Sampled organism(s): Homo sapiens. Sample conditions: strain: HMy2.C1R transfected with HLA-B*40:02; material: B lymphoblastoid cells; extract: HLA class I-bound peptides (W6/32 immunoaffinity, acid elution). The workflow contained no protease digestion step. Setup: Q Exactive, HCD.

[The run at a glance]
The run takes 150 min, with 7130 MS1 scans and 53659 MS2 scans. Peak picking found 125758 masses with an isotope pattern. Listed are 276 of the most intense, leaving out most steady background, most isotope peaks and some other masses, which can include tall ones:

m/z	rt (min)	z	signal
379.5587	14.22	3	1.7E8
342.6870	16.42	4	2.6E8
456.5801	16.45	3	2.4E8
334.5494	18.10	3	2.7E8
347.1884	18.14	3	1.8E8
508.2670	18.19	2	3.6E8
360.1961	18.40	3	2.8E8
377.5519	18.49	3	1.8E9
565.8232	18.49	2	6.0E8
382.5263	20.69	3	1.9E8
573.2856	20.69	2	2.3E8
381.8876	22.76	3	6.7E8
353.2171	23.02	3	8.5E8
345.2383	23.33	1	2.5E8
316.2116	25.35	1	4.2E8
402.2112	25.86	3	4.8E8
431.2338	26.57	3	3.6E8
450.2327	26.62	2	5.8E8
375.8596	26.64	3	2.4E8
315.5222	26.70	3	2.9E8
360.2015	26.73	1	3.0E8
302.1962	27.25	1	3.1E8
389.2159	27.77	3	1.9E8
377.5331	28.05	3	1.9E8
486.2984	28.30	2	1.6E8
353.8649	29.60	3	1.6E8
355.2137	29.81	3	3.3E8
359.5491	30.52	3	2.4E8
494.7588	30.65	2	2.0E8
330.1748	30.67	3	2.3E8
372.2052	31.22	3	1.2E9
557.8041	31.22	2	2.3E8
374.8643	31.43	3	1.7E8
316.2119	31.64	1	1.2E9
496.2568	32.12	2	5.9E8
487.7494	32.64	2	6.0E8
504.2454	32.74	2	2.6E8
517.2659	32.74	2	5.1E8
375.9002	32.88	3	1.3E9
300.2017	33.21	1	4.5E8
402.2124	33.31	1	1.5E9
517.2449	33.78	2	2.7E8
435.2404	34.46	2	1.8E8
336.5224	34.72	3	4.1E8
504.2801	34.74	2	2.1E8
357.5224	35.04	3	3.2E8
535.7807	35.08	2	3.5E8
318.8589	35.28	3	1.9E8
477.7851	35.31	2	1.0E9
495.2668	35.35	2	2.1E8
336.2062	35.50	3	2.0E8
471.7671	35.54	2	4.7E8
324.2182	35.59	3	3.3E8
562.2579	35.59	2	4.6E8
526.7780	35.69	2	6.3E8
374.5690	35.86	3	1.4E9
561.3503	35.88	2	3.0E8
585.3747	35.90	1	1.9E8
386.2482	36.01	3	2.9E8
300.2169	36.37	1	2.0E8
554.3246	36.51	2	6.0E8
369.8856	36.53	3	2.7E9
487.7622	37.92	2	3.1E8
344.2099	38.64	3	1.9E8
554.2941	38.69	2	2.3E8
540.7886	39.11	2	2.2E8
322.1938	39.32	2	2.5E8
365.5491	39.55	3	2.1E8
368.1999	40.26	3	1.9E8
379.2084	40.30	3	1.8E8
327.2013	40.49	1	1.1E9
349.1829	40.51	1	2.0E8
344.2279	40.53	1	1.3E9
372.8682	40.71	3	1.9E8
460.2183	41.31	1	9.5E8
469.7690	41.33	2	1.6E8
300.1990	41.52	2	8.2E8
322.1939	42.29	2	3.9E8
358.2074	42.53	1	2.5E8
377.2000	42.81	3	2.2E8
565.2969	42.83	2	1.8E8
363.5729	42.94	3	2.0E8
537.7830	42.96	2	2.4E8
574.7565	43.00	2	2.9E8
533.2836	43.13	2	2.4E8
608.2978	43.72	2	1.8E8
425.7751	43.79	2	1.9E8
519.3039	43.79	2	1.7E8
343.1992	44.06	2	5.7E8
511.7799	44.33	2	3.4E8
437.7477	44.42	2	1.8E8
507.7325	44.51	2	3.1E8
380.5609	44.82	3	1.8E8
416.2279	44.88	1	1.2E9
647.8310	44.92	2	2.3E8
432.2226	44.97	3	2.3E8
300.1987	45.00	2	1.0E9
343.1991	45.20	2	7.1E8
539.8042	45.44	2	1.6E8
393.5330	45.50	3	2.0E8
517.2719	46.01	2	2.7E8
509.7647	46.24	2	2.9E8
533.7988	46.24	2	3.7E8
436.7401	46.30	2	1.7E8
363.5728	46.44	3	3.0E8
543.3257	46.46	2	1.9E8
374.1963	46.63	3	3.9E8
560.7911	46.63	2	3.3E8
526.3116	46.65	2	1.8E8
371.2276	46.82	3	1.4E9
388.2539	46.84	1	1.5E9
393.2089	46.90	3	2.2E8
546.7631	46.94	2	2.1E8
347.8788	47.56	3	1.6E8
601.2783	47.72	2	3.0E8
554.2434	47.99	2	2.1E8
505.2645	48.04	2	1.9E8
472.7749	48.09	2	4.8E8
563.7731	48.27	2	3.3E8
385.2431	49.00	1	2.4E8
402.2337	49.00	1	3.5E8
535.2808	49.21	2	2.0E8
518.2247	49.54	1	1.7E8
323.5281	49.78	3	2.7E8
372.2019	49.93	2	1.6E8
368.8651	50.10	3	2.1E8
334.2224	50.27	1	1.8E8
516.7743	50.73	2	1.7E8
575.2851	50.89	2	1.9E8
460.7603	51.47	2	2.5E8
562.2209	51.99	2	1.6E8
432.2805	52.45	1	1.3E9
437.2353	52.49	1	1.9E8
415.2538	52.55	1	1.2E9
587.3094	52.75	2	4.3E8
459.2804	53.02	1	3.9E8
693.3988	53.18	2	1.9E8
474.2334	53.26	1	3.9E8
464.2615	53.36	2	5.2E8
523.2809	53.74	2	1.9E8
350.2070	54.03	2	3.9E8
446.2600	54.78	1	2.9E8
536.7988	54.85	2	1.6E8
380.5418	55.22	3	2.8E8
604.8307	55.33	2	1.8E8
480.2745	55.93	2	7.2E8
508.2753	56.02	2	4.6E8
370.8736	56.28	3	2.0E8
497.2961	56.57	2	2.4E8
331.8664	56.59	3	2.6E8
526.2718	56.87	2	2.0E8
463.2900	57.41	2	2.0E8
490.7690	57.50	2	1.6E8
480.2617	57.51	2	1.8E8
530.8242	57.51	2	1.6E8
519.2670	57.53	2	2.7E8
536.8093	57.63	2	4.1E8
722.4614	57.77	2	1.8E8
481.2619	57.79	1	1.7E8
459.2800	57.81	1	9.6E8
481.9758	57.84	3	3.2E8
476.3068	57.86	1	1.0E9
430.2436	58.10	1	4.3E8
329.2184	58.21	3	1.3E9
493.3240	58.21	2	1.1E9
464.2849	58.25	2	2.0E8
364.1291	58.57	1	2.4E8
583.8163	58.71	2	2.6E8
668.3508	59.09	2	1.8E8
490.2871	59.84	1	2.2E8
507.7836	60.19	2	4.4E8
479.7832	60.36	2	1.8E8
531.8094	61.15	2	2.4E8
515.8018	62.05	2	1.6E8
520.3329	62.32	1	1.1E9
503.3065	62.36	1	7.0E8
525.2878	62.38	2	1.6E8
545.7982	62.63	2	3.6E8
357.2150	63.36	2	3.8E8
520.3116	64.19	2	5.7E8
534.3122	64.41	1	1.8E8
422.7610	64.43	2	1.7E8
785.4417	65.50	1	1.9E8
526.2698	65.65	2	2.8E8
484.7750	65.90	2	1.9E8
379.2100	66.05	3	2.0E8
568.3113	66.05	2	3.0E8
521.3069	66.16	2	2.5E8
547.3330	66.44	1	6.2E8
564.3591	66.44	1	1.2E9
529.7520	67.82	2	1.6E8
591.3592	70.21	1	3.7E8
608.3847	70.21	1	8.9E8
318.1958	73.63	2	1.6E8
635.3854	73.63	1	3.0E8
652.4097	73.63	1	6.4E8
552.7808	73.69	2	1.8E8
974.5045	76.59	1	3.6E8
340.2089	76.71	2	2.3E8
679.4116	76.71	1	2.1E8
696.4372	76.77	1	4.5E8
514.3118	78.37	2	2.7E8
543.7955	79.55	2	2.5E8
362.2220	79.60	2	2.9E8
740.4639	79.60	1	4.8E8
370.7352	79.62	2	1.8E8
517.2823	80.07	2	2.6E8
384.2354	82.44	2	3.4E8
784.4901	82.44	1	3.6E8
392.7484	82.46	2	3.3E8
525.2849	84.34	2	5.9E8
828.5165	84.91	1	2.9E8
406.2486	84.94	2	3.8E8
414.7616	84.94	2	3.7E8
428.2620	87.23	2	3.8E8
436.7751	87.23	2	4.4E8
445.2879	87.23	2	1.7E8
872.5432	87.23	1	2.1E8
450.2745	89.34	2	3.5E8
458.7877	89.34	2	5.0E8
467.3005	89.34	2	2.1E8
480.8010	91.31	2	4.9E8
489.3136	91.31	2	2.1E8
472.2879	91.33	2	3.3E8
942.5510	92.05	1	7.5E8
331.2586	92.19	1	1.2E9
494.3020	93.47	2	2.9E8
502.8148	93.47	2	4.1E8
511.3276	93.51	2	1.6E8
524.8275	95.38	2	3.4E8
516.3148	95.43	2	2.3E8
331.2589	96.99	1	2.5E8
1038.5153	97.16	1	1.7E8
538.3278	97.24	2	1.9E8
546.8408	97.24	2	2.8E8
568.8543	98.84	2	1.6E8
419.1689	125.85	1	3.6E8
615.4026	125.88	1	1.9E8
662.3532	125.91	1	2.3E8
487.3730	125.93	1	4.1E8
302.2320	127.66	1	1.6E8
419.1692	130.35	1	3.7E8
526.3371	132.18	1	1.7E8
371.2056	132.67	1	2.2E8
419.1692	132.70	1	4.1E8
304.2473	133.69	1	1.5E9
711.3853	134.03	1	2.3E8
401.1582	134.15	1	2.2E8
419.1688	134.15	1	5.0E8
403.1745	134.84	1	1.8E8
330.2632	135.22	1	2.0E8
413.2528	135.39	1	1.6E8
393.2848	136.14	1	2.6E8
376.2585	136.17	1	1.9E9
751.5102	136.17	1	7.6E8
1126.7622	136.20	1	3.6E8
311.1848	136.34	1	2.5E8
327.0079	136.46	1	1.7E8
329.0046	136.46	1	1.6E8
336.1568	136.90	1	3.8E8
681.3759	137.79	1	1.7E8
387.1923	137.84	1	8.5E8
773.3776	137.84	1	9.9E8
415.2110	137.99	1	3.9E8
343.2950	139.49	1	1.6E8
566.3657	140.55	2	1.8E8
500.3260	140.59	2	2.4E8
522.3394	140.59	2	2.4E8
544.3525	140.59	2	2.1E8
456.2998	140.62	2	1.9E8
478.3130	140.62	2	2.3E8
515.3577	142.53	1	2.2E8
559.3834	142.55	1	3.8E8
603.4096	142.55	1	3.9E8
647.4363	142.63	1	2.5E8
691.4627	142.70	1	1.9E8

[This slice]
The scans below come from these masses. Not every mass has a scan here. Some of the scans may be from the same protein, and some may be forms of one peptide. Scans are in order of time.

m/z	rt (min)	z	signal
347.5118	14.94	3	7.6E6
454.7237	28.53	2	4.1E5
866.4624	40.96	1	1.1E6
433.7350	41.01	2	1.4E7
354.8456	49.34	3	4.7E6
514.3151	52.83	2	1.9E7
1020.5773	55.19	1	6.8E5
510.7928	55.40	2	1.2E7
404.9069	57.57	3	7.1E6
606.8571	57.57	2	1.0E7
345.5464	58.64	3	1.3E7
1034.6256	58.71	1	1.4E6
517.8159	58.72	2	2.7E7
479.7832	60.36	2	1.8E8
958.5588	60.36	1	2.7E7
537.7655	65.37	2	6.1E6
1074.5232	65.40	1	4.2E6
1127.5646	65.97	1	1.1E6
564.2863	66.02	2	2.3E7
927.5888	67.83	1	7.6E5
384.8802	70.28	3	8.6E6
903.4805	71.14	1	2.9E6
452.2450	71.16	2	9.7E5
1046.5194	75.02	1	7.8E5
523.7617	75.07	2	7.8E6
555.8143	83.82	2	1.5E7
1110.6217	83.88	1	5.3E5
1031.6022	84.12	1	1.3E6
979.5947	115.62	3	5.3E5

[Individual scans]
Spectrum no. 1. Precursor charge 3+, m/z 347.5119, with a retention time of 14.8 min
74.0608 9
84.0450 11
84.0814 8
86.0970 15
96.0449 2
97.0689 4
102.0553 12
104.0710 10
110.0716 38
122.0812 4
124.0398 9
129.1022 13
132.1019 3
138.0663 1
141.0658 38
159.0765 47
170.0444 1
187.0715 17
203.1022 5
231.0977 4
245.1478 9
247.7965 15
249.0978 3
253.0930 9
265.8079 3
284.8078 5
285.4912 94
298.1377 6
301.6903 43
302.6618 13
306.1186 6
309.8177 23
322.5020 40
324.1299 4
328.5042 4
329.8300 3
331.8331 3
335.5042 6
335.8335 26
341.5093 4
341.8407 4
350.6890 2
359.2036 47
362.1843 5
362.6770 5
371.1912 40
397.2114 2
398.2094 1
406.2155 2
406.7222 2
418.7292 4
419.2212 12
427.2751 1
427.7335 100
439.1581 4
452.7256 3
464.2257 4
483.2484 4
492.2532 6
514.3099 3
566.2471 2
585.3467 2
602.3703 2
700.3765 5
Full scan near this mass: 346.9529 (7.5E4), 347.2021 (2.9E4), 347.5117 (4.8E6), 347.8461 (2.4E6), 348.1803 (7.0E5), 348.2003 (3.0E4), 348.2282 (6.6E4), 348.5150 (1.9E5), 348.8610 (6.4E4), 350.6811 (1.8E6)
Identified fragments: 84.0450 is imm(E-H2O), 86.0970 is imm(L/I), 102.0553 is imm(E), 110.0716 is imm(H), 132.1019 is y1, 159.0765 is a2, 187.0715 is b2, 253.0930 is internal-HD, 285.4912 is y7 3+, 301.6903 is y5 2+, 306.1186 is b3-H2O, 324.1299 is b3, 328.5042 is y8 3+, 341.5093 is precursor-H2O 3+, 341.8407 is precursor-NH3 3+, 350.6890 is y6-NH3 2+, 359.2036 is y6 2+, 418.7292 is y7-H2O 2+, 419.2212 is y7-NH3 2+, 427.2751 is y3-NH3, 427.7335 is y7 2+, 439.1581 is b4, 483.2484 is y8-H2O 2+, 492.2532 is y8 2+, 514.3099 is y4-NH3, 585.3467 is y5-NH3, 602.3703 is y5, 700.3765 is y6-NH3
Rank 1: GEHDASRRL
Confidence in the match: high
Close rivals: none found
Source protein: Spastin (SPAST, Q9UBP0)

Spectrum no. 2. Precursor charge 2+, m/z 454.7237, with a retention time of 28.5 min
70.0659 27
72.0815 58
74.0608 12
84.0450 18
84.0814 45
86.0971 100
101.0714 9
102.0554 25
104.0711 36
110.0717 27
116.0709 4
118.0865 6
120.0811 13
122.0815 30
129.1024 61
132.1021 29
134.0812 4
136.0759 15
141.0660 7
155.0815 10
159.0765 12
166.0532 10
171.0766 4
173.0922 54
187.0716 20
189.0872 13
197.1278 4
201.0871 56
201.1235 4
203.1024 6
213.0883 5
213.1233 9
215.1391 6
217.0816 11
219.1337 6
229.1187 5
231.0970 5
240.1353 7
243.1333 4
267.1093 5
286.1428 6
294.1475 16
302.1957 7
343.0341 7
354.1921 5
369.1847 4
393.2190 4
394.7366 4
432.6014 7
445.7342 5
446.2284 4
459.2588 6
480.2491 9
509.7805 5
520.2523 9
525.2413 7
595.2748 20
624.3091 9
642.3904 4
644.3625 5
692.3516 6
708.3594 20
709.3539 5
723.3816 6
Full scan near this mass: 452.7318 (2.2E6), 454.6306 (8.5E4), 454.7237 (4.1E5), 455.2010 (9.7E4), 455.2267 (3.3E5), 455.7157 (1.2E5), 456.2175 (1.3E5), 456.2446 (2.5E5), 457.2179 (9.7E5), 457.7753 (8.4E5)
Identified fragments: 72.0815 is imm(V), 84.0450 is imm(E-H2O), 84.0814 is imm(K-NH3), 86.0971 is imm(L/I), 102.0554 is imm(E), 166.0532 is y1, 173.0922 is a2, 201.0871 is b2, 294.1475 is y2, 393.2190 is y3, 480.2491 is y4, 595.2748 is y5, 644.3625 is y6-CH4SO, 708.3594 is y6
Rank 1: AEIDSVKM(ox)
Confidence in the match: high
Close rivals: none found
Source protein: Kinesin-like protein KIF14 (KIF14, Q15058)

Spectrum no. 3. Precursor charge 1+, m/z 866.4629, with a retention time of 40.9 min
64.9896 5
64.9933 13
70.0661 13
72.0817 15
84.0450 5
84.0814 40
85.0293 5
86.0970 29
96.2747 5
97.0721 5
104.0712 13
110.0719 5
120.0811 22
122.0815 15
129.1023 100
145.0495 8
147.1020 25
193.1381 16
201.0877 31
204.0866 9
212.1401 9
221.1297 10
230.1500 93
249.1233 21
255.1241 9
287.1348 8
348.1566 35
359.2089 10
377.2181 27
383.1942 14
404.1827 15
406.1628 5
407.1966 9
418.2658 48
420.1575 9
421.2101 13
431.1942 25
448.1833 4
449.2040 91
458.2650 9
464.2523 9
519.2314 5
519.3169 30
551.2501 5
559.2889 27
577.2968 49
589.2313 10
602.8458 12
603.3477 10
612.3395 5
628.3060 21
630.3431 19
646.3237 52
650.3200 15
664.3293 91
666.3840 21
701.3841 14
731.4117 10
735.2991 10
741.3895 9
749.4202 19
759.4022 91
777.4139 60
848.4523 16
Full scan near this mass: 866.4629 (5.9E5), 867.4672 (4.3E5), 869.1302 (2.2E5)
Identified fragments: 84.0450 is imm(E-H2O), 84.0814 is imm(K-NH3), 86.0970 is imm(L/I), 120.0811 is imm(F), 201.0877 is b2, 212.1401 is internal-TK-H2O, 221.1297 is internal-FT-CO, 230.1500 is internal-TK, 249.1233 is internal-FT, 348.1566 is b3, 359.2089 is internal-FTK-H2O, 377.2181 is internal-FTK, 418.2658 is y4, 421.2101 is a4, 431.1942 is b4-H2O, 449.2040 is b4, 464.2523 is internal-FTKS, 519.3169 is y5, 559.2889 is b5-H2O, 577.2968 is b5, 646.3237 is b6-H2O, 664.3293 is b6, 666.3840 is y6, 749.4202 is a7, 759.4022 is b7-H2O, 777.4139 is b7, 848.4523 is precursor-H2O
Rank 1: AEFTKSIA
Confidence in the match: high
Close rivals: none found
Source protein: Signal peptidase complex subunit 2 (SPCS2, Q15005)
Another precursor seems to contribute: SEVGSM(ox)GAL (1+, m/z 866.39): 407.1966 is y4, 551.2501 is y6, 650.3200 is y7, 735.2991 is b8

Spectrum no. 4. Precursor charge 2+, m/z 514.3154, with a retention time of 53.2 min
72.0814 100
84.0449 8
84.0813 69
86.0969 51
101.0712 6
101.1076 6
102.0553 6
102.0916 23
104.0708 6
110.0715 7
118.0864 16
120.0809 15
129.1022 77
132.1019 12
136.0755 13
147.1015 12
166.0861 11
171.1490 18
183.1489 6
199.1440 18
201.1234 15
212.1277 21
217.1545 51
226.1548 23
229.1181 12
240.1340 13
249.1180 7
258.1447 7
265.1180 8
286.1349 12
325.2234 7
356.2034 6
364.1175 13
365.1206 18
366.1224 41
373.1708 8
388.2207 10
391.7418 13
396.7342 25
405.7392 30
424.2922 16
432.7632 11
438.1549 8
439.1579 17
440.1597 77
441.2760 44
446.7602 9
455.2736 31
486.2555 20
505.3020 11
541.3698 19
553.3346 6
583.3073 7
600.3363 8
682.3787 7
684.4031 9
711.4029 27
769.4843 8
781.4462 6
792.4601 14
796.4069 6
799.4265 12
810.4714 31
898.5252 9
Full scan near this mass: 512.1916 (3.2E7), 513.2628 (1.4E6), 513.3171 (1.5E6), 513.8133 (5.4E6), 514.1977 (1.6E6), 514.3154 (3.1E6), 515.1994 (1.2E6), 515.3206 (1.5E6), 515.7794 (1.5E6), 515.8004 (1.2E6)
Identified fragments: -
Rank 1: none found
Seems to contain ions of: KEDLPKVVV (2+, m/z 513.81): 118.0864 is y1, 217.1545 is y2, 258.1447 is b2, 373.1708 is b3, 486.2555 is b4, 541.3698 is y5, 583.3073 is b5, 711.4029 is b6, 769.4843 is y7, 810.4714 is b7, 898.5252 is y8

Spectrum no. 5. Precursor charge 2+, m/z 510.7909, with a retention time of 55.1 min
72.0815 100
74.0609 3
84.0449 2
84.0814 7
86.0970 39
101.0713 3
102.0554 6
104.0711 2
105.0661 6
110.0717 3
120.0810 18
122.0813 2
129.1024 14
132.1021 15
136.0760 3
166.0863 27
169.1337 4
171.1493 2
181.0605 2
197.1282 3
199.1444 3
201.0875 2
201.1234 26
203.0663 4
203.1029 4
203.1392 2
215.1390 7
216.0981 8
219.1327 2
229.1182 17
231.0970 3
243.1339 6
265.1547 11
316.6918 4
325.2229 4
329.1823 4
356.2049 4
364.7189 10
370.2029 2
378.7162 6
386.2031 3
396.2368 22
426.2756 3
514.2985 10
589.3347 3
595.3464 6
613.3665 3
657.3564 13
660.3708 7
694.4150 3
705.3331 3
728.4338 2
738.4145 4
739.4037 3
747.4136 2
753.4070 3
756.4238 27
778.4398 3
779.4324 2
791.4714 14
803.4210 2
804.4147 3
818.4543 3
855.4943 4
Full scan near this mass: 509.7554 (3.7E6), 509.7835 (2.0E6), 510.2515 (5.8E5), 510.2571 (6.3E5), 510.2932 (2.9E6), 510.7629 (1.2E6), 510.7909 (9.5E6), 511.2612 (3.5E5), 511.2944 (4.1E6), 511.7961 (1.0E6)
Identified fragments: 72.0815 is imm(V), 84.0449 is imm(E-H2O), 84.0814 is imm(K-NH3), 86.0970 is imm(L/I), 101.0713 is imm(Q), 102.0554 is imm(E), 120.0810 is imm(F), 166.0863 is y1, 171.1493 is internal-VV-CO, 199.1444 is internal-VV, 215.1390 is a2, 216.0981 is internal-SQ, 243.1339 is b2, 265.1547 is y2, 329.1823 is b6 2+, 370.2029 is b7-NH3 2+, 378.7162 is b7 2+, 386.2031 is internal-ASQV, 657.3564 is b6, 728.4338 is a7, 738.4145 is b7-H2O, 739.4037 is b7-NH3, 756.4238 is b7, 778.4398 is y7, 855.4943 is b8
Rank 1: IEKASQVVF
Confidence in the match: fairly high
Close rivals: none found
Source protein: Kinesin-like protein KIF14 (KIF14, Q15058)

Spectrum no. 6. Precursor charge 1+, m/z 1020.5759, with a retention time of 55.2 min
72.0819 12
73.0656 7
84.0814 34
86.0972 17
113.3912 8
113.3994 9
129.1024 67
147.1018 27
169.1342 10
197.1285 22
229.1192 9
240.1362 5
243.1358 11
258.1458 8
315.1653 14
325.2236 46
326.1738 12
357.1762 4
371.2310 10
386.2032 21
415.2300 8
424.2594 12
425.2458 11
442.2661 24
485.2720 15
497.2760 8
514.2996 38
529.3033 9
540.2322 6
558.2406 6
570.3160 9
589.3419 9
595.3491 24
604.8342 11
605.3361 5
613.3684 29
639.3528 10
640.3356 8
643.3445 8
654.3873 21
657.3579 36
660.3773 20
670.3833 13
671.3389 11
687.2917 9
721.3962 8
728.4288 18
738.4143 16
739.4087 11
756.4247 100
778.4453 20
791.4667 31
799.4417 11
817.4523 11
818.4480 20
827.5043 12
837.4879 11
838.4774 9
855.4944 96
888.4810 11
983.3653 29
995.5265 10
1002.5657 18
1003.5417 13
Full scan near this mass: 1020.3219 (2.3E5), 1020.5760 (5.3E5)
Same neutral mass as scan 5, in a different charge state and at about the same time. Shared peaks include scan 5's b2, b6, b7, b8 and y7.
Identified fragments: 72.0819 is imm(V), 84.0814 is imm(K-NH3), 86.0972 is imm(L/I), 243.1358 is b2, 315.1653 is internal-SQV, 371.2310 is b3, 386.2032 is internal-ASQV, 415.2300 is internal-KASQ, 424.2594 is b4-H2O, 425.2458 is b4-NH3, 442.2661 is b4, 529.3033 is b5, 639.3528 is b6-H2O, 640.3356 is b6-NH3, 657.3579 is b6, 728.4288 is a7, 738.4143 is b7-H2O, 739.4087 is b7-NH3, 756.4247 is b7, 778.4453 is y7, 827.5043 is a8, 837.4879 is b8-H2O, 838.4774 is b8-NH3, 855.4944 is b8, 1002.5657 is precursor-H2O, 1003.5417 is precursor-NH3
Rank 1: IEKASQVVF
Confidence in the match: high
Close rivals: none found
Source protein: Kinesin-like protein KIF14 (KIF14, Q15058)
Another precursor seems to contribute: VEPVKTYAL (1+, m/z 1019.58): 229.1192 is b2, 326.1738 is b3, 595.3491 is y5, 654.3873 is b6, 791.4667 is y7, 817.4523 is b7, 888.4810 is b8

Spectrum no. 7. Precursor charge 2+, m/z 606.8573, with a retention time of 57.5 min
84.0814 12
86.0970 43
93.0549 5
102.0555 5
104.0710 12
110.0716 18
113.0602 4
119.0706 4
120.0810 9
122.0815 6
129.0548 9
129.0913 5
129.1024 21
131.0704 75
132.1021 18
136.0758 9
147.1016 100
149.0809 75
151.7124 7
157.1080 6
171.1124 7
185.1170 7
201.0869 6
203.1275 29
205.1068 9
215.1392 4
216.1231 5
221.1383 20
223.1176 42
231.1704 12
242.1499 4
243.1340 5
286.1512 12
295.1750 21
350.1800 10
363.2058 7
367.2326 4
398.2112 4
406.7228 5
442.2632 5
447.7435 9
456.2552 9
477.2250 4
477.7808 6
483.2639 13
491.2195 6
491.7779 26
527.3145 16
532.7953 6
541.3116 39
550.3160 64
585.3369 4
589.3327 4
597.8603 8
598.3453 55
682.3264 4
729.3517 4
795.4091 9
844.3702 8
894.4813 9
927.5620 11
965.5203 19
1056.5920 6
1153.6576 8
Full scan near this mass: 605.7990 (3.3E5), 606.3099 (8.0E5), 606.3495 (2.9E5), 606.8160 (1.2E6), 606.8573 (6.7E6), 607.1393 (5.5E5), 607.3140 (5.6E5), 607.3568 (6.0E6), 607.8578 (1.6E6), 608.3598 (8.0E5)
Identified fragments: 86.0970 is imm(L/I), 102.0555 is imm(E), 132.1021 is y1, 231.1704 is y2, 286.1512 is b2, 350.1800 is b5 2+, 398.2112 is b6-NH3 2+, 406.7228 is b6 2+, 447.7435 is b7-NH3 2+, 456.2552 is b7 2+, 483.2639 is b8-NH3 2+, 491.7779 is b8 2+, 532.7953 is b9-NH3 2+, 541.3116 is b9 2+, 598.3453 is precursor-NH3 2+, 682.3264 is b5-NH3, 795.4091 is b6-NH3, 894.4813 is b7-NH3, 927.5620 is y8, 965.5203 is b8-NH3
Rank 1: REQRELVAVL
Confidence in the match: high
Close rivals: none found
Source protein: Polyamine-modulated factor 1 (PMF1, Q6P1K2)

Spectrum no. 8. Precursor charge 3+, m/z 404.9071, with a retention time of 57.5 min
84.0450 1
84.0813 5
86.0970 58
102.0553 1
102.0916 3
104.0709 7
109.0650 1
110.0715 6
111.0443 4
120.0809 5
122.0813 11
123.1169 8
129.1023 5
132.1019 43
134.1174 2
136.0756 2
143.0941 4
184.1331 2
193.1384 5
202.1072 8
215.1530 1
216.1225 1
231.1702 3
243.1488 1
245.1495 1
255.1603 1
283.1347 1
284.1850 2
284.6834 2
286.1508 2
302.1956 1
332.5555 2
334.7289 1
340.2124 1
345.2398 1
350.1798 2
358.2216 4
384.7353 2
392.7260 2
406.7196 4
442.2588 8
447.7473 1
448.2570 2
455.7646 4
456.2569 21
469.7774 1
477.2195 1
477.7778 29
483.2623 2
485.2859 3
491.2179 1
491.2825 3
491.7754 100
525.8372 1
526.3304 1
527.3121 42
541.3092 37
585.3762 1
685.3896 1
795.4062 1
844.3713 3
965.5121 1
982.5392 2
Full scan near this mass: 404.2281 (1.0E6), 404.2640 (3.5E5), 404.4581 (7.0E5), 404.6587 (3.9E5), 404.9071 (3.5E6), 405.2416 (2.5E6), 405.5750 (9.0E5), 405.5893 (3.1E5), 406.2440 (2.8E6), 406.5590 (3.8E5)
Same neutral mass as scan 7, in a different charge state and at about the same time. The peaks in common include scan 7's b2, b5 2+, b6 2+, b7 2+, b8 2+, b9 2+, y1 and y2.
Identified fragments: 84.0450 is imm(E-H2O), 86.0970 is imm(L/I), 102.0553 is imm(E), 132.1019 is y1, 231.1702 is y2, 286.1508 is b2, 350.1798 is b5 2+, 406.7196 is b6 2+, 447.7473 is b7-NH3 2+, 456.2569 is b7 2+, 483.2623 is b8-NH3 2+, 491.7754 is b8 2+, 541.3092 is b9 2+, 795.4062 is b6-NH3, 965.5121 is b8-NH3, 982.5392 is b8
Rank 1: REQRELVAVL
Confidence in the match: high
Close rivals: none found
Source protein: Polyamine-modulated factor 1 (PMF1, Q6P1K2)

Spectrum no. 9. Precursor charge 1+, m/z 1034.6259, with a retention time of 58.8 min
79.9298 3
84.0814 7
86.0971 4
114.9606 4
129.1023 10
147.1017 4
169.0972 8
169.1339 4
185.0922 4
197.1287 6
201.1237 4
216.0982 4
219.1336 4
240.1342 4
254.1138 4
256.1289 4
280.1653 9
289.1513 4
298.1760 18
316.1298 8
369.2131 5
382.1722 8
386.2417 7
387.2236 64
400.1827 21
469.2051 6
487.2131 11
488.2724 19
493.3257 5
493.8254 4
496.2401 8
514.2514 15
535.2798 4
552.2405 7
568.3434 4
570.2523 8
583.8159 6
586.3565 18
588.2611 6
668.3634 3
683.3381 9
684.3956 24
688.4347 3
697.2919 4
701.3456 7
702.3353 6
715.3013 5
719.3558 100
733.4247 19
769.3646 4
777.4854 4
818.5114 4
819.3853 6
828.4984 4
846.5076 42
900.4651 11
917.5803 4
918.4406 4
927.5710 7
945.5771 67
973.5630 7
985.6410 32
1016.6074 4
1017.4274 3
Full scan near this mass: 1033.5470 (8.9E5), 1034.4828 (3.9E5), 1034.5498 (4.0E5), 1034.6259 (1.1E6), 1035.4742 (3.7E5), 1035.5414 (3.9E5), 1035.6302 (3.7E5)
Identified fragments: 84.0814 is imm(K-NH3), 86.0971 is imm(L/I), 386.2417 is b3, 568.3434 is b5-H2O, 586.3565 is b5, 733.4247 is b6, 777.4854 is y7, 818.5114 is a7, 828.4984 is b7-H2O, 846.5076 is b7, 917.5803 is a8, 927.5710 is b8-H2O, 945.5771 is b8, 1016.6074 is precursor-H2O
Rank 1: KEKSIFLVA
Confidence in the match: high
Close rivals: none found
Source protein: Signal peptidase complex subunit 2 (SPCS2, Q15005)

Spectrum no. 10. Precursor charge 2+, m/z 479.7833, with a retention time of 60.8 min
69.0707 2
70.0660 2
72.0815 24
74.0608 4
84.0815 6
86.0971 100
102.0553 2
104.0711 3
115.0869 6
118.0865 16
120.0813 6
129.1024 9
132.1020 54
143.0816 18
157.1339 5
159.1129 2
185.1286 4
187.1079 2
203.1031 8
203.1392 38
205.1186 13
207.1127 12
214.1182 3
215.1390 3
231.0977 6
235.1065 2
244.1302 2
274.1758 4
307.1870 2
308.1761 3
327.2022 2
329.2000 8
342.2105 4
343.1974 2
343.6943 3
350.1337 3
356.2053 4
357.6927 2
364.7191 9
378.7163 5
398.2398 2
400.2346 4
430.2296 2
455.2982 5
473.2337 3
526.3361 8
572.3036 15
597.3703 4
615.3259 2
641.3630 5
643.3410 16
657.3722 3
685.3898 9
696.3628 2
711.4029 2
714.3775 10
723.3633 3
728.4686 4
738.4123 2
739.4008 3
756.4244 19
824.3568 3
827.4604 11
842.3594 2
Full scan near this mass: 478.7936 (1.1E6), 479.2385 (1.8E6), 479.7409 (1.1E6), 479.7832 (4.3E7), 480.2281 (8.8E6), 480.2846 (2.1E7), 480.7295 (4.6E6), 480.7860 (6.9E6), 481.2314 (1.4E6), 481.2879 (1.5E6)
Identified fragments: 72.0815 is imm(V), 74.0608 is a1, 84.0815 is imm(K-NH3), 86.0971 is imm(L/I), 102.0553 is imm(E), 115.0869 is internal-AA-CO, 132.1020 is y1, 143.0816 is internal-AA, 185.1286 is y2-H2O, 203.1031 is a2, 203.1392 is y2, 214.1182 is internal-NV, 231.0977 is b2, 274.1758 is y3, 327.2022 is internal-NVI, 342.2105 is internal-KNV, 343.1974 is b6 2+, 378.7163 is b7 2+, 398.2398 is internal-NVIA, 455.2982 is internal-KNVI, 473.2337 is b4, 572.3036 is b5, 685.3898 is b6, 728.4686 is y7, 738.4123 is b7-H2O, 739.4008 is b7-NH3, 756.4244 is b7, 827.4604 is b8
Rank 1: TEKNVIAAL
Confidence in the match: high
Close rivals: none found
Source protein: ER membrane protein complex subunit 1 (EMC1, Q8N766)

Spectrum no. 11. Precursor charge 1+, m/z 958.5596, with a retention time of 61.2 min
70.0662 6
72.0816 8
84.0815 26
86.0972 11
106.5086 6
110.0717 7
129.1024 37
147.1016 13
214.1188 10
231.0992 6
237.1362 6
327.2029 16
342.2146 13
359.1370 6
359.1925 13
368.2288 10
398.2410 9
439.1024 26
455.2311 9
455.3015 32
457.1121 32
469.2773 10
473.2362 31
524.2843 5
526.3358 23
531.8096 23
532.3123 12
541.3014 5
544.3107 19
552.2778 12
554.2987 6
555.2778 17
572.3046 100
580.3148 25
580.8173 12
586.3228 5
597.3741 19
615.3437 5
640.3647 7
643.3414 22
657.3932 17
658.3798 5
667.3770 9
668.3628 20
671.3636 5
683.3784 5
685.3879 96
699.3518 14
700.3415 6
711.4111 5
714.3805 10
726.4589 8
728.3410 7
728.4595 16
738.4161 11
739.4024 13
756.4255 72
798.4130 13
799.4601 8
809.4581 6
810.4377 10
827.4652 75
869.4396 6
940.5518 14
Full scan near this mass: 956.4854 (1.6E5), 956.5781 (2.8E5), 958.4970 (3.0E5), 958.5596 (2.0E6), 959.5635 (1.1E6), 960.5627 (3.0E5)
The same neutral mass as scan 10, at another charge and at about the same time. Shared peaks include that scan's b2, b4, b5, b6, b7 and b8.
Identified fragments: 72.0816 is imm(V), 84.0815 is imm(K-NH3), 86.0972 is imm(L/I), 214.1188 is internal-NV, 231.0992 is b2, 327.2029 is internal-NVI, 342.2146 is internal-KNV, 359.1925 is b3, 398.2410 is internal-NVIA, 455.3015 is internal-KNVI, 473.2362 is b4, 544.3107 is a5, 554.2987 is b5-H2O, 555.2778 is b5-NH3, 572.3046 is b5, 657.3932 is a6, 667.3770 is b6-H2O, 668.3628 is b6-NH3, 685.3879 is b6, 738.4161 is b7-H2O, 739.4024 is b7-NH3, 756.4255 is b7, 809.4581 is b8-H2O, 810.4377 is b8-NH3, 827.4652 is b8, 940.5518 is precursor-H2O
Rank 1: TEKNVIAAL
Confidence in the match: high
Close rivals: none found
Source protein: ER membrane protein complex subunit 1 (EMC1, Q8N766)

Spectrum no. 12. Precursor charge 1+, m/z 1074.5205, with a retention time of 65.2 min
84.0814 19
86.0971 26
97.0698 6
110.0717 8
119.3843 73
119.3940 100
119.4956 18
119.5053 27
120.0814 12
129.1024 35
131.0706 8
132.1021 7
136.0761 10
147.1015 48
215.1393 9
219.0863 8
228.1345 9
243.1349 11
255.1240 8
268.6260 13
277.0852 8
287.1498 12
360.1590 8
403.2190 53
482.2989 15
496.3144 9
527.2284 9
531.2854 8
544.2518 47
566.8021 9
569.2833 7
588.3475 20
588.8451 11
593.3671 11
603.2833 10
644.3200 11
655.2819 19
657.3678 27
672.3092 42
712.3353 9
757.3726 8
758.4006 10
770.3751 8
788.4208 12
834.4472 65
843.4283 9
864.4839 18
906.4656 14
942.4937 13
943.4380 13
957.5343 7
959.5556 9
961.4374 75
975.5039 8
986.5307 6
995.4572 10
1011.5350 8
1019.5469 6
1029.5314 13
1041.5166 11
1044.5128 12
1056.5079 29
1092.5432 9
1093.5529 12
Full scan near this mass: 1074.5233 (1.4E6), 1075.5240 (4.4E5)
Identified fragments: 86.0971 is imm(L/I), 120.0814 is imm(F), 132.1021 is y1, 360.1590 is a3, 403.2190 is y4, 527.2284 is b4-NH3, 544.2518 is b4, 644.3200 is a5, 655.2819 is b5-NH3, 672.3092 is b5, 834.4472 is y7, 1056.5079 is precursor-H2O
Rank 1: (pyro)-QEFRQPSSL
Confidence in the match: high
Close rivals: none found
Source protein: Ubinuclein-1 (UBN1, Q9NPG3)

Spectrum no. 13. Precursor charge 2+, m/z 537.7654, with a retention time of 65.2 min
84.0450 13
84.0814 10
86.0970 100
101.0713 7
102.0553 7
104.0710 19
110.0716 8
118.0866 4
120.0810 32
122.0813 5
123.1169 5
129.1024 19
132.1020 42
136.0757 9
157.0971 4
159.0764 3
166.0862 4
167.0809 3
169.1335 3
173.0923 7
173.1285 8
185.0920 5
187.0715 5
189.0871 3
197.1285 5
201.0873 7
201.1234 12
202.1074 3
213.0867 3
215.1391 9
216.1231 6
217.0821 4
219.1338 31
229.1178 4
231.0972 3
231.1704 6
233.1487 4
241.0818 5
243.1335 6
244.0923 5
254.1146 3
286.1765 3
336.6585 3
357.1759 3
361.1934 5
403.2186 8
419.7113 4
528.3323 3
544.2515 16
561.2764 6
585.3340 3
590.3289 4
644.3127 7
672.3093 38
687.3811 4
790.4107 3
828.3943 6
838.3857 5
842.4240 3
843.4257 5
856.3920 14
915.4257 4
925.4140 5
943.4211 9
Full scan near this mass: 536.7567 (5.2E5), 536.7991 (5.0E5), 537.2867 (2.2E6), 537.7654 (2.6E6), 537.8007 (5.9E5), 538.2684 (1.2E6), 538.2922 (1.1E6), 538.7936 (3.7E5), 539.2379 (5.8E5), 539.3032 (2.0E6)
The same neutral mass as scan 12, in a different charge state and at about the same time. The peaks in common include that scan's b4, b5, y1 and y4.
Identified fragments: 84.0450 is a1, 86.0970 is imm(L/I), 101.0713 is imm(Q), 102.0553 is imm(E), 120.0810 is imm(F), 132.1020 is y1, 157.0971 is internal-PS-CO, 167.0809 is internal-PS-H2O, 185.0920 is internal-PS, 201.1234 is y2-H2O, 213.0867 is a2, 219.1338 is y2, 241.0818 is b2, 336.6585 is b5 2+, 403.2186 is y4, 544.2515 is b4, 561.2764 is internal-EFRQ, 644.3127 is a5, 672.3093 is b5, 687.3811 is y6, 828.3943 is a7, 838.3857 is b7-H2O, 856.3920 is b7, 915.4257 is a8, 925.4140 is b8-H2O, 943.4211 is b8
Rank 1: (pyro)-QEFRQPSSL
Confidence in the match: high
Close rivals: none found
Source protein: Ubinuclein-1 (UBN1, Q9NPG3)

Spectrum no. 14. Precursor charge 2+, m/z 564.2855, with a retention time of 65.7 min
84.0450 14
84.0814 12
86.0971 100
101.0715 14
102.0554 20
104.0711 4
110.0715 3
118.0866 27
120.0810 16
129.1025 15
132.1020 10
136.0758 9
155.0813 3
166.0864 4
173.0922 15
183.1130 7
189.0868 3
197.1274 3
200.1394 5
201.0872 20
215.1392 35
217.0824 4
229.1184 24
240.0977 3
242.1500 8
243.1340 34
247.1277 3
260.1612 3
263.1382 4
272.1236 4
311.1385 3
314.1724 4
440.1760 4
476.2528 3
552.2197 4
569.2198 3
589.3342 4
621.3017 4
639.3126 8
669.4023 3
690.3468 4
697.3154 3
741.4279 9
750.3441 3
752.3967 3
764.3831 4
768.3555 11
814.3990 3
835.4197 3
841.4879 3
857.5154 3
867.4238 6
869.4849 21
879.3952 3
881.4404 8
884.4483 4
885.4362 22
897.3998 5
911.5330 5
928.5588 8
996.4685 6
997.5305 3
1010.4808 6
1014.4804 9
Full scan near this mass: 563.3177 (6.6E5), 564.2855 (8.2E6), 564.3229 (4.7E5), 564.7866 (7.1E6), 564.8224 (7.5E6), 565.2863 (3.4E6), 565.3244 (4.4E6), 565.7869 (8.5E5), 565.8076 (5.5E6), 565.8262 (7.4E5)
Identified fragments: 84.0450 is imm(E-H2O), 84.0814 is imm(K-NH3), 86.0971 is imm(L/I), 102.0554 is imm(E), 118.0866 is y1, 120.0810 is imm(F), 136.0758 is imm(Y), 173.0922 is internal-EA-CO, 200.1394 is internal-AK, 201.0872 is internal-EA, 215.1392 is a2, 229.1184 is y2-H2O, 243.1340 is b2, 247.1277 is y2, 311.1385 is internal-FY, 314.1724 is b3, 476.2528 is internal-EAKF, 589.3342 is b5, 752.3967 is b6, 814.3990 is y6, 867.4238 is y7-H2O, 881.4404 is b7, 885.4362 is y7, 996.4685 is y8-H2O, 1010.4808 is b8, 1014.4804 is y8
Rank 1: IEAKFYEEV
Confidence in the match: high
Close rivals: none found
Source protein: Nucleosome assembly protein 1-like 1 (NAP1L1, P55209) (or a close relative)

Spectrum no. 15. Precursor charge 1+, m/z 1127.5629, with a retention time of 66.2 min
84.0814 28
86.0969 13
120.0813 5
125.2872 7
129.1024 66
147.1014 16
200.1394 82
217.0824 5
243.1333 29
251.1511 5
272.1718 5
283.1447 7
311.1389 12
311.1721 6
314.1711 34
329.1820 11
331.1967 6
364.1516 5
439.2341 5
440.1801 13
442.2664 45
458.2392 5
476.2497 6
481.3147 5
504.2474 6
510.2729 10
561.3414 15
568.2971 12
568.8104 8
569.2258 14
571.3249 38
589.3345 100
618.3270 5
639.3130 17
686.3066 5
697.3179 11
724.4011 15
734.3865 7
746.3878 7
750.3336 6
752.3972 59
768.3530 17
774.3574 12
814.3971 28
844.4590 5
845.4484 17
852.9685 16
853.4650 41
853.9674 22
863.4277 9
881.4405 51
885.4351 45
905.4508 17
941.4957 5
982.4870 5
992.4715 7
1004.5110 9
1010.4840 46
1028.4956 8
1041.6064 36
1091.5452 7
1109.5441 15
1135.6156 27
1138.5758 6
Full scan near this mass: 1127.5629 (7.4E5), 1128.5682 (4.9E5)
The same neutral mass as scan 14, at another charge and at about the same time. Shared peaks include that scan's b2, b3, b5, b6, b7, b8, y6 and y7.
Identified fragments: 84.0814 is imm(K-NH3), 86.0969 is imm(L/I), 120.0813 is imm(F), 200.1394 is internal-AK, 243.1333 is b2, 283.1447 is internal-FY-CO, 311.1389 is internal-FY, 311.1721 is internal-EAK-H2O, 314.1711 is b3, 329.1820 is internal-EAK, 439.2341 is internal-KFY, 440.1801 is internal-FYE, 442.2664 is b4, 476.2497 is internal-EAKF, 510.2729 is internal-AKFY, 561.3414 is a5, 569.2258 is internal-FYEE, 571.3249 is b5-H2O, 589.3345 is b5, 686.3066 is y5, 724.4011 is a6, 734.3865 is b6-H2O, 752.3972 is b6, 814.3971 is y6, 863.4277 is b7-H2O, 881.4405 is b7, 885.4351 is y7, 982.4870 is a8, 992.4715 is b8-H2O, 1010.4840 is b8, 1109.5441 is precursor-H2O
Rank 1: IEAKFYEEV
Confidence in the match: high
Close rivals: none found
Source protein: Nucleosome assembly protein 1-like 1 (NAP1L1, P55209) (or a close relative)

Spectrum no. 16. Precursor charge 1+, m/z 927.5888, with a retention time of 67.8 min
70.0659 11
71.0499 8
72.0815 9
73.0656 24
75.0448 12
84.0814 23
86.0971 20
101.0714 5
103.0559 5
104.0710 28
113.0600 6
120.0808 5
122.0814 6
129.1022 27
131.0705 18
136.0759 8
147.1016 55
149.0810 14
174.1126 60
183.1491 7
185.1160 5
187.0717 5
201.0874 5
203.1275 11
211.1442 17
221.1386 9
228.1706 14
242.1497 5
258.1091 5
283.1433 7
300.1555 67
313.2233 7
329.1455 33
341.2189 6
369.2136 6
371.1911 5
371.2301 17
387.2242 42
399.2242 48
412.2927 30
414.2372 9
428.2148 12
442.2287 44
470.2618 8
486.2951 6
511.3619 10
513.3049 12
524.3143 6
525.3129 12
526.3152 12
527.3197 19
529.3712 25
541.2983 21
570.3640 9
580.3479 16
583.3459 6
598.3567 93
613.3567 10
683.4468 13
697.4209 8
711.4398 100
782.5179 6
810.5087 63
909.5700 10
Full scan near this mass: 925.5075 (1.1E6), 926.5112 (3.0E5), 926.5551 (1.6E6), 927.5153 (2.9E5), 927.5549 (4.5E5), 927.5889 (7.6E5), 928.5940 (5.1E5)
Identified fragments: 72.0815 is imm(V), 84.0814 is imm(K-NH3), 86.0971 is imm(L/I), 187.0717 is b2, 300.1555 is b3, 313.2233 is internal-KAI, 371.2301 is a4, 399.2242 is b4, 412.2927 is internal-LVKA, 527.3197 is b5, 529.3712 is y5, 570.3640 is a6, 580.3479 is b6-H2O, 598.3567 is b6, 683.4468 is a7, 711.4398 is b7, 782.5179 is a8, 810.5087 is b8, 909.5700 is precursor-H2O
Rank 1: GELVKAIVV
Confidence in the match: high
Close rivals: none found
Source protein: Polyamine-transporting ATPase 13A3 (ATP13A3, Q9H7F0)

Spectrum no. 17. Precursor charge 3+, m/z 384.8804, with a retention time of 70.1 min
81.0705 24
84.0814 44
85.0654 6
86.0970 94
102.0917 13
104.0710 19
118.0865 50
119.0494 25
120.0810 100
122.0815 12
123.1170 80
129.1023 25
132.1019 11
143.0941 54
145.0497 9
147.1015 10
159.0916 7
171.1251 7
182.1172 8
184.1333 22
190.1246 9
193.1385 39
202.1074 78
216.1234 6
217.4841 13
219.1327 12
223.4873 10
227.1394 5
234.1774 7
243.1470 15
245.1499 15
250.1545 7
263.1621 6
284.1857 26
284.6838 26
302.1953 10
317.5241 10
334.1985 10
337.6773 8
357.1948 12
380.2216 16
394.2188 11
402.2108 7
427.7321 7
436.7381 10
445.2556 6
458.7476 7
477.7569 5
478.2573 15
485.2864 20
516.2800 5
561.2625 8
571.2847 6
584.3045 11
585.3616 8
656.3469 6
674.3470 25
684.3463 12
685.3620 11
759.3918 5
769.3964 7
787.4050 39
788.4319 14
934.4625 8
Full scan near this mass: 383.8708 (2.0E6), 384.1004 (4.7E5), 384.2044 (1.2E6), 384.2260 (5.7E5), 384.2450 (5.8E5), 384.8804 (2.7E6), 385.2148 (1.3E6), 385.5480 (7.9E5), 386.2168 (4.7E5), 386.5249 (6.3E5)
Identified fragments: -
Rank 1: no confident match

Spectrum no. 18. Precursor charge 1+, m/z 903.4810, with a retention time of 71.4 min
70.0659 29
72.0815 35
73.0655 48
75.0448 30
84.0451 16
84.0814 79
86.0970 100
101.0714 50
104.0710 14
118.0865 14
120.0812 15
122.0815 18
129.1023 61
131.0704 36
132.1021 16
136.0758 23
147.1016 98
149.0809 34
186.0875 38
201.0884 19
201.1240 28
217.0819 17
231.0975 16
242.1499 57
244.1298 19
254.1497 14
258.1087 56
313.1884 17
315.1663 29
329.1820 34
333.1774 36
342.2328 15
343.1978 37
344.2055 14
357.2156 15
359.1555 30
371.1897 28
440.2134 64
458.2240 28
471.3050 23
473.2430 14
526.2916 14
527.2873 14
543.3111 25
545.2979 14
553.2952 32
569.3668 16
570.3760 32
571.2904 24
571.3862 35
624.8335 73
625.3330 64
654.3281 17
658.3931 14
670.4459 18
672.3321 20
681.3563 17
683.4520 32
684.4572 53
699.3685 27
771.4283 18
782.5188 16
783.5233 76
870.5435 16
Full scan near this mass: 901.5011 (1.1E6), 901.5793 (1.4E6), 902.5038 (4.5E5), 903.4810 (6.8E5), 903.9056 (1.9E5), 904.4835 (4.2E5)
Identified fragments: 72.0815 is imm(V), 84.0451 is imm(E-H2O), 86.0970 is imm(L/I), 101.0714 is imm(Q), 118.0865 is y1, 201.0884 is b2, 258.1087 is b3, 315.1663 is y3-H2O, 329.1820 is internal-SLQ, 333.1774 is y3, 343.1978 is a4, 371.1897 is b4, 440.2134 is b5-H2O, 458.2240 is b5, 553.2952 is b6-H2O, 681.3563 is b7-H2O, 699.3685 is b7
Rank 1: AEGLSLQSV
Confidence in the match: high
Close rivals: none found
Source protein: Mannose-P-dolichol utilization defect 1 protein (MPDU1, O75352)

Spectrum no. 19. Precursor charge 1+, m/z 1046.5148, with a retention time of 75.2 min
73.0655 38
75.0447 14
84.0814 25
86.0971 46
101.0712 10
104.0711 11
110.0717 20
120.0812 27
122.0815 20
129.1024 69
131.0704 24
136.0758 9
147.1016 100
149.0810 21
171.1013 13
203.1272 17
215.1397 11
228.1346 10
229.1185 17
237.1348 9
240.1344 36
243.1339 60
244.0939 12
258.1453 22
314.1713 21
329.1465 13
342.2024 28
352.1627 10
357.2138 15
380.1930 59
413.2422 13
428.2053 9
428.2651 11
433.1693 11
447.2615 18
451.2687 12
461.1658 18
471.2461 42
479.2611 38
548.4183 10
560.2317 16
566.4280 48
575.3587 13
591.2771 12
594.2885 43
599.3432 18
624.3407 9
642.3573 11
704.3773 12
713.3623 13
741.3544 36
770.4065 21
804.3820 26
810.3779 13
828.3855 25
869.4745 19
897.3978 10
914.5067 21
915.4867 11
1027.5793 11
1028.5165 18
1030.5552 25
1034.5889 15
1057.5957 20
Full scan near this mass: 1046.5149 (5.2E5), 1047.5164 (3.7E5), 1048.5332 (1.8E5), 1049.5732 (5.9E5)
Identified fragments: 86.0971 is imm(L/I), 110.0717 is imm(H), 120.0812 is imm(F), 215.1397 is a2, 243.1339 is b2, 352.1627 is internal-HVD, 380.1930 is b3, 451.2687 is a4, 479.2611 is b4, 594.2885 is b5, 713.3623 is a6, 741.3544 is b6, 804.3820 is y7, 810.3779 is b7-H2O, 828.3855 is b7
Rank 1: LEHVDFSSL
Confidence in the match: high
Close rivals: none found
Source protein: DENN domain-containing protein 2D (DENND2D, Q9H6A0)

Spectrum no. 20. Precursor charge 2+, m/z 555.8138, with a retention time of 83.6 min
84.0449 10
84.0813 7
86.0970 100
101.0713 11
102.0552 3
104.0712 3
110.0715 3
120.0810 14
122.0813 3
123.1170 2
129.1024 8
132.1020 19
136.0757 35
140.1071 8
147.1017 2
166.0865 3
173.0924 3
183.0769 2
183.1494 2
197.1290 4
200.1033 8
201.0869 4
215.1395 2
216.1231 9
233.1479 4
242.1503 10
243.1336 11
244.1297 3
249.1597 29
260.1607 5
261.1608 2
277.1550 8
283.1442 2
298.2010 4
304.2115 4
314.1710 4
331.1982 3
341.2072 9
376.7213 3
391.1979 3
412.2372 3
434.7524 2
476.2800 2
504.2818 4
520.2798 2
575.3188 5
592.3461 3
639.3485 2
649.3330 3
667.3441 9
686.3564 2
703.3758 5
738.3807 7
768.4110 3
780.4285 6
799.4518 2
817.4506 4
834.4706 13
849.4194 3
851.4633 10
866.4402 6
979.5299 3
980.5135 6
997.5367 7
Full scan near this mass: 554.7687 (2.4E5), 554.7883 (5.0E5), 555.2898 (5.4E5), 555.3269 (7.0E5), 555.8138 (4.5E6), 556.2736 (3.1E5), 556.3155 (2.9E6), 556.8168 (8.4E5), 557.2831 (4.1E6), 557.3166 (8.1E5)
Identified fragments: 84.0449 is imm(Q-NH3), 84.0813 is imm(K-NH3), 86.0970 is imm(L/I), 101.0713 is imm(Q), 120.0810 is imm(F), 132.1020 is y1, 136.0757 is imm(Y), 200.1033 is internal-AQ, 242.1503 is y2-H2O, 243.1336 is y2-NH3, 244.1297 is internal-DK, 249.1597 is a2, 260.1607 is y2, 261.1608 is internal-FI, 277.1550 is b2, 314.1710 is y3-NH3, 331.1982 is y3, 391.1979 is internal-DKF, 504.2818 is internal-DKFI, 520.2798 is b4, 639.3485 is a5, 649.3330 is b5-H2O, 667.3441 is b5, 780.4285 is b6, 817.4506 is y7-NH3, 834.4706 is y7, 851.4633 is b7, 979.5299 is b8, 980.5135 is y8-NH3, 997.5367 is y8
Rank 1: IYDKFIAQL
Confidence in the match: high
Close rivals: none found
Source protein: Polyamine-modulated factor 1 (PMF1, Q6P1K2)

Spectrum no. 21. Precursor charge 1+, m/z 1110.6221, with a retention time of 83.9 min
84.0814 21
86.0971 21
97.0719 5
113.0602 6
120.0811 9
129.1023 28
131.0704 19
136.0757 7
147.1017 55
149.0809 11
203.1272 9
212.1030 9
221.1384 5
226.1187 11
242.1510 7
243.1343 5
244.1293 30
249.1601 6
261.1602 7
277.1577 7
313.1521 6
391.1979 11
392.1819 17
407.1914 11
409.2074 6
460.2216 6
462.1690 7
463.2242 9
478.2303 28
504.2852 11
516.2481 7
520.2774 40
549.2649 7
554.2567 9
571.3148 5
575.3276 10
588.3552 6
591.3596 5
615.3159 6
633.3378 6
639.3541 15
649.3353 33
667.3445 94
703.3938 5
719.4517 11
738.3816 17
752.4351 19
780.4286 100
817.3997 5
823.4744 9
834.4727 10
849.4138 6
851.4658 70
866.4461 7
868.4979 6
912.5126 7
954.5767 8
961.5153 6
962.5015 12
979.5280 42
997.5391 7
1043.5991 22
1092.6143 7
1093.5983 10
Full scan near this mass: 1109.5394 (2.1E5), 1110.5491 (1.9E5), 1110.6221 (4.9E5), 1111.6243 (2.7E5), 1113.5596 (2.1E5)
The same neutral mass as scan 20, in a different charge state and at about the same time. Recurring here: scan 20's b2, b4, b5, b6, b7, b8, y7 and y8.
Identified fragments: 84.0814 is imm(K-NH3), 86.0971 is imm(L/I), 120.0811 is imm(F), 136.0757 is imm(Y), 242.1510 is y2-H2O, 244.1293 is internal-DK, 249.1601 is a2, 261.1602 is internal-FI, 277.1577 is b2, 391.1979 is internal-DKF, 392.1819 is b3, 407.1914 is internal-YDK, 504.2852 is internal-DKFI, 520.2774 is b4, 591.3596 is y5, 639.3541 is a5, 649.3353 is b5-H2O, 667.3445 is b5, 719.4517 is y6, 752.4351 is a6, 780.4286 is b6, 823.4744 is a7, 834.4727 is y7, 851.4658 is b7, 961.5153 is b8-H2O, 962.5015 is b8-NH3, 979.5280 is b8, 997.5391 is y8, 1092.6143 is precursor-H2O, 1093.5983 is precursor-NH3
Rank 1: IYDKFIAQL
Confidence in the match: high
Close rivals: none found
Source protein: Polyamine-modulated factor 1 (PMF1, Q6P1K2)

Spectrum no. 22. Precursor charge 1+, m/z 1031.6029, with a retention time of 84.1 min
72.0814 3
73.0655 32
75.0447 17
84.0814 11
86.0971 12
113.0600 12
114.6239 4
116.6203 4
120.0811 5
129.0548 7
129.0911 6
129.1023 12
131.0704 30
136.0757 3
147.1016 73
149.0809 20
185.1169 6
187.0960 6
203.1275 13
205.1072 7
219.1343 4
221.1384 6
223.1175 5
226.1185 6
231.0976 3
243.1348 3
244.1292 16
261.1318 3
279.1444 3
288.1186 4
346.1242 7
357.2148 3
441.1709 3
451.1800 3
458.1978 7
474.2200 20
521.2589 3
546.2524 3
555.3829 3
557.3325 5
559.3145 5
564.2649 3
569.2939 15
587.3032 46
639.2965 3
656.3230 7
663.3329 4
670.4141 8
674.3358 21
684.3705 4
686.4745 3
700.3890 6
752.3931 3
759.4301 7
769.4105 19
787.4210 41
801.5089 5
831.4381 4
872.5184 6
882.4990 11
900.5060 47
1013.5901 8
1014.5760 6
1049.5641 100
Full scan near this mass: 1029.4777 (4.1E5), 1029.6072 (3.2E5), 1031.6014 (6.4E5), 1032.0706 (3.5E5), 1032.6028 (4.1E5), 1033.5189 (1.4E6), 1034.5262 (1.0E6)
Identified fragments: 84.0814 is imm(K-NH3), 86.0971 is imm(L/I), 231.0976 is b2, 346.1242 is b3, 357.2148 is internal-DKI, 474.2200 is b4, 569.2939 is b5-H2O, 587.3032 is b5, 656.3230 is b6-H2O, 674.3358 is b6, 686.4745 is y6, 759.4301 is a7, 769.4105 is b7-H2O, 787.4210 is b7, 801.5089 is y7, 882.4990 is b8-H2O, 900.5060 is b8, 1013.5901 is precursor-H2O, 1014.5760 is precursor-NH3
Rank 1: TEDKISLLL
Confidence in the match: high
Close rivals: none found
Source protein: Zinc finger C3HC-type protein 1 (ZC3HC1, Q86WB0)

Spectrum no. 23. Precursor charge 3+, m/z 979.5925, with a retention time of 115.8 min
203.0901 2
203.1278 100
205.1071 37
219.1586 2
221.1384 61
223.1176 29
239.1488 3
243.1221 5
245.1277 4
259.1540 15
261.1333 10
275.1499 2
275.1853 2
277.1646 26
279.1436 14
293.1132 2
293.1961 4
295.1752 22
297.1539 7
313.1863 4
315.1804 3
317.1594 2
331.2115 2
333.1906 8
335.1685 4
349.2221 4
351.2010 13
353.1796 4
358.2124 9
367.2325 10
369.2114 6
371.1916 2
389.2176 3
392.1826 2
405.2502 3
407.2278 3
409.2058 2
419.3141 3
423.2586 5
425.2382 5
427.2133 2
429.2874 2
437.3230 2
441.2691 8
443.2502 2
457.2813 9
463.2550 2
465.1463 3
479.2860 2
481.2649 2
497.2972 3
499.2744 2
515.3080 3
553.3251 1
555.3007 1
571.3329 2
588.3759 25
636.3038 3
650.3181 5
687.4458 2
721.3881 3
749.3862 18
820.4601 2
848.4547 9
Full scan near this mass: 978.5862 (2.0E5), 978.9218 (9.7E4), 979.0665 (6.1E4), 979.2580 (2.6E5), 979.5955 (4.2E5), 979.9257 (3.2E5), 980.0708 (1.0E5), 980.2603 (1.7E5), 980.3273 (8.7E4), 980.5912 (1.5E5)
Identified fragments: -
Rank 1: not identified

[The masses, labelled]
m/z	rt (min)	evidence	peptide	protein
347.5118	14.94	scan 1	GEHDASRRL	SPAST
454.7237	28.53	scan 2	AEIDSVKM(ox)	KIF14
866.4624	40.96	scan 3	AEFTKSIA	SPCS2
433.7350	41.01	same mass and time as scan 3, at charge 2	AEFTKSIA	SPCS2
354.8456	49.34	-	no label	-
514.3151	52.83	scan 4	no label	-
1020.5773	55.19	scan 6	IEKASQVVF	KIF14
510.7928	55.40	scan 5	IEKASQVVF	KIF14
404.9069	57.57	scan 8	REQRELVAVL	PMF1
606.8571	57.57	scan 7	REQRELVAVL	PMF1
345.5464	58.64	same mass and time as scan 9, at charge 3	KEKSIFLVA	SPCS2
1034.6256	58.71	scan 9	KEKSIFLVA	SPCS2
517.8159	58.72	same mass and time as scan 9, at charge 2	KEKSIFLVA	SPCS2
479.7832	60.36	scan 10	TEKNVIAAL	EMC1
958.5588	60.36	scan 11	TEKNVIAAL	EMC1
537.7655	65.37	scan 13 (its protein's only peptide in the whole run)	(pyro)-QEFRQPSSL	UBN1 (rests on one peptide)
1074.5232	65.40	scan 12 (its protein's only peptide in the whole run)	(pyro)-QEFRQPSSL	UBN1 (rests on one peptide)
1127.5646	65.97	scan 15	IEAKFYEEV	NAP1L1 (or a close relative)
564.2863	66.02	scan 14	IEAKFYEEV	NAP1L1 (or a close relative)
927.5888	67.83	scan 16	GELVKAIVV	ATP13A3
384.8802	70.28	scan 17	no label	-
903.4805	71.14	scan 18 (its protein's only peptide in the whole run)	AEGLSLQSV	MPDU1 (rests on one peptide)
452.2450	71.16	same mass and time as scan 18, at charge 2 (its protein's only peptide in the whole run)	AEGLSLQSV	MPDU1 (rests on one peptide)
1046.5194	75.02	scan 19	LEHVDFSSL	DENND2D
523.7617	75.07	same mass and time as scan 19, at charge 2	LEHVDFSSL	DENND2D
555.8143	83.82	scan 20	IYDKFIAQL	PMF1
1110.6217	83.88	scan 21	IYDKFIAQL	PMF1
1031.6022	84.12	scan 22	TEDKISLLL	ZC3HC1
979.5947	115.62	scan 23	no label	-

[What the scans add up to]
- Scans 2, 5 and 6: 2 peptides of Kinesin-like protein KIF14 (KIF14, Q15058). These scans cover residues 136-143 and 374-382 of its 1648 residues.
- Scans 3 and 9: 2 peptides of Signal peptidase complex subunit 2 (SPCS2, Q15005). These scans cover residues 135-143 and 187-194 of its 226 residues.
- Scans 7, 8, 20 and 21: 2 peptides of Polyamine-modulated factor 1 (PMF1, Q6P1K2). These scans cover residues 76-84 and 192-201 of its 205 residues.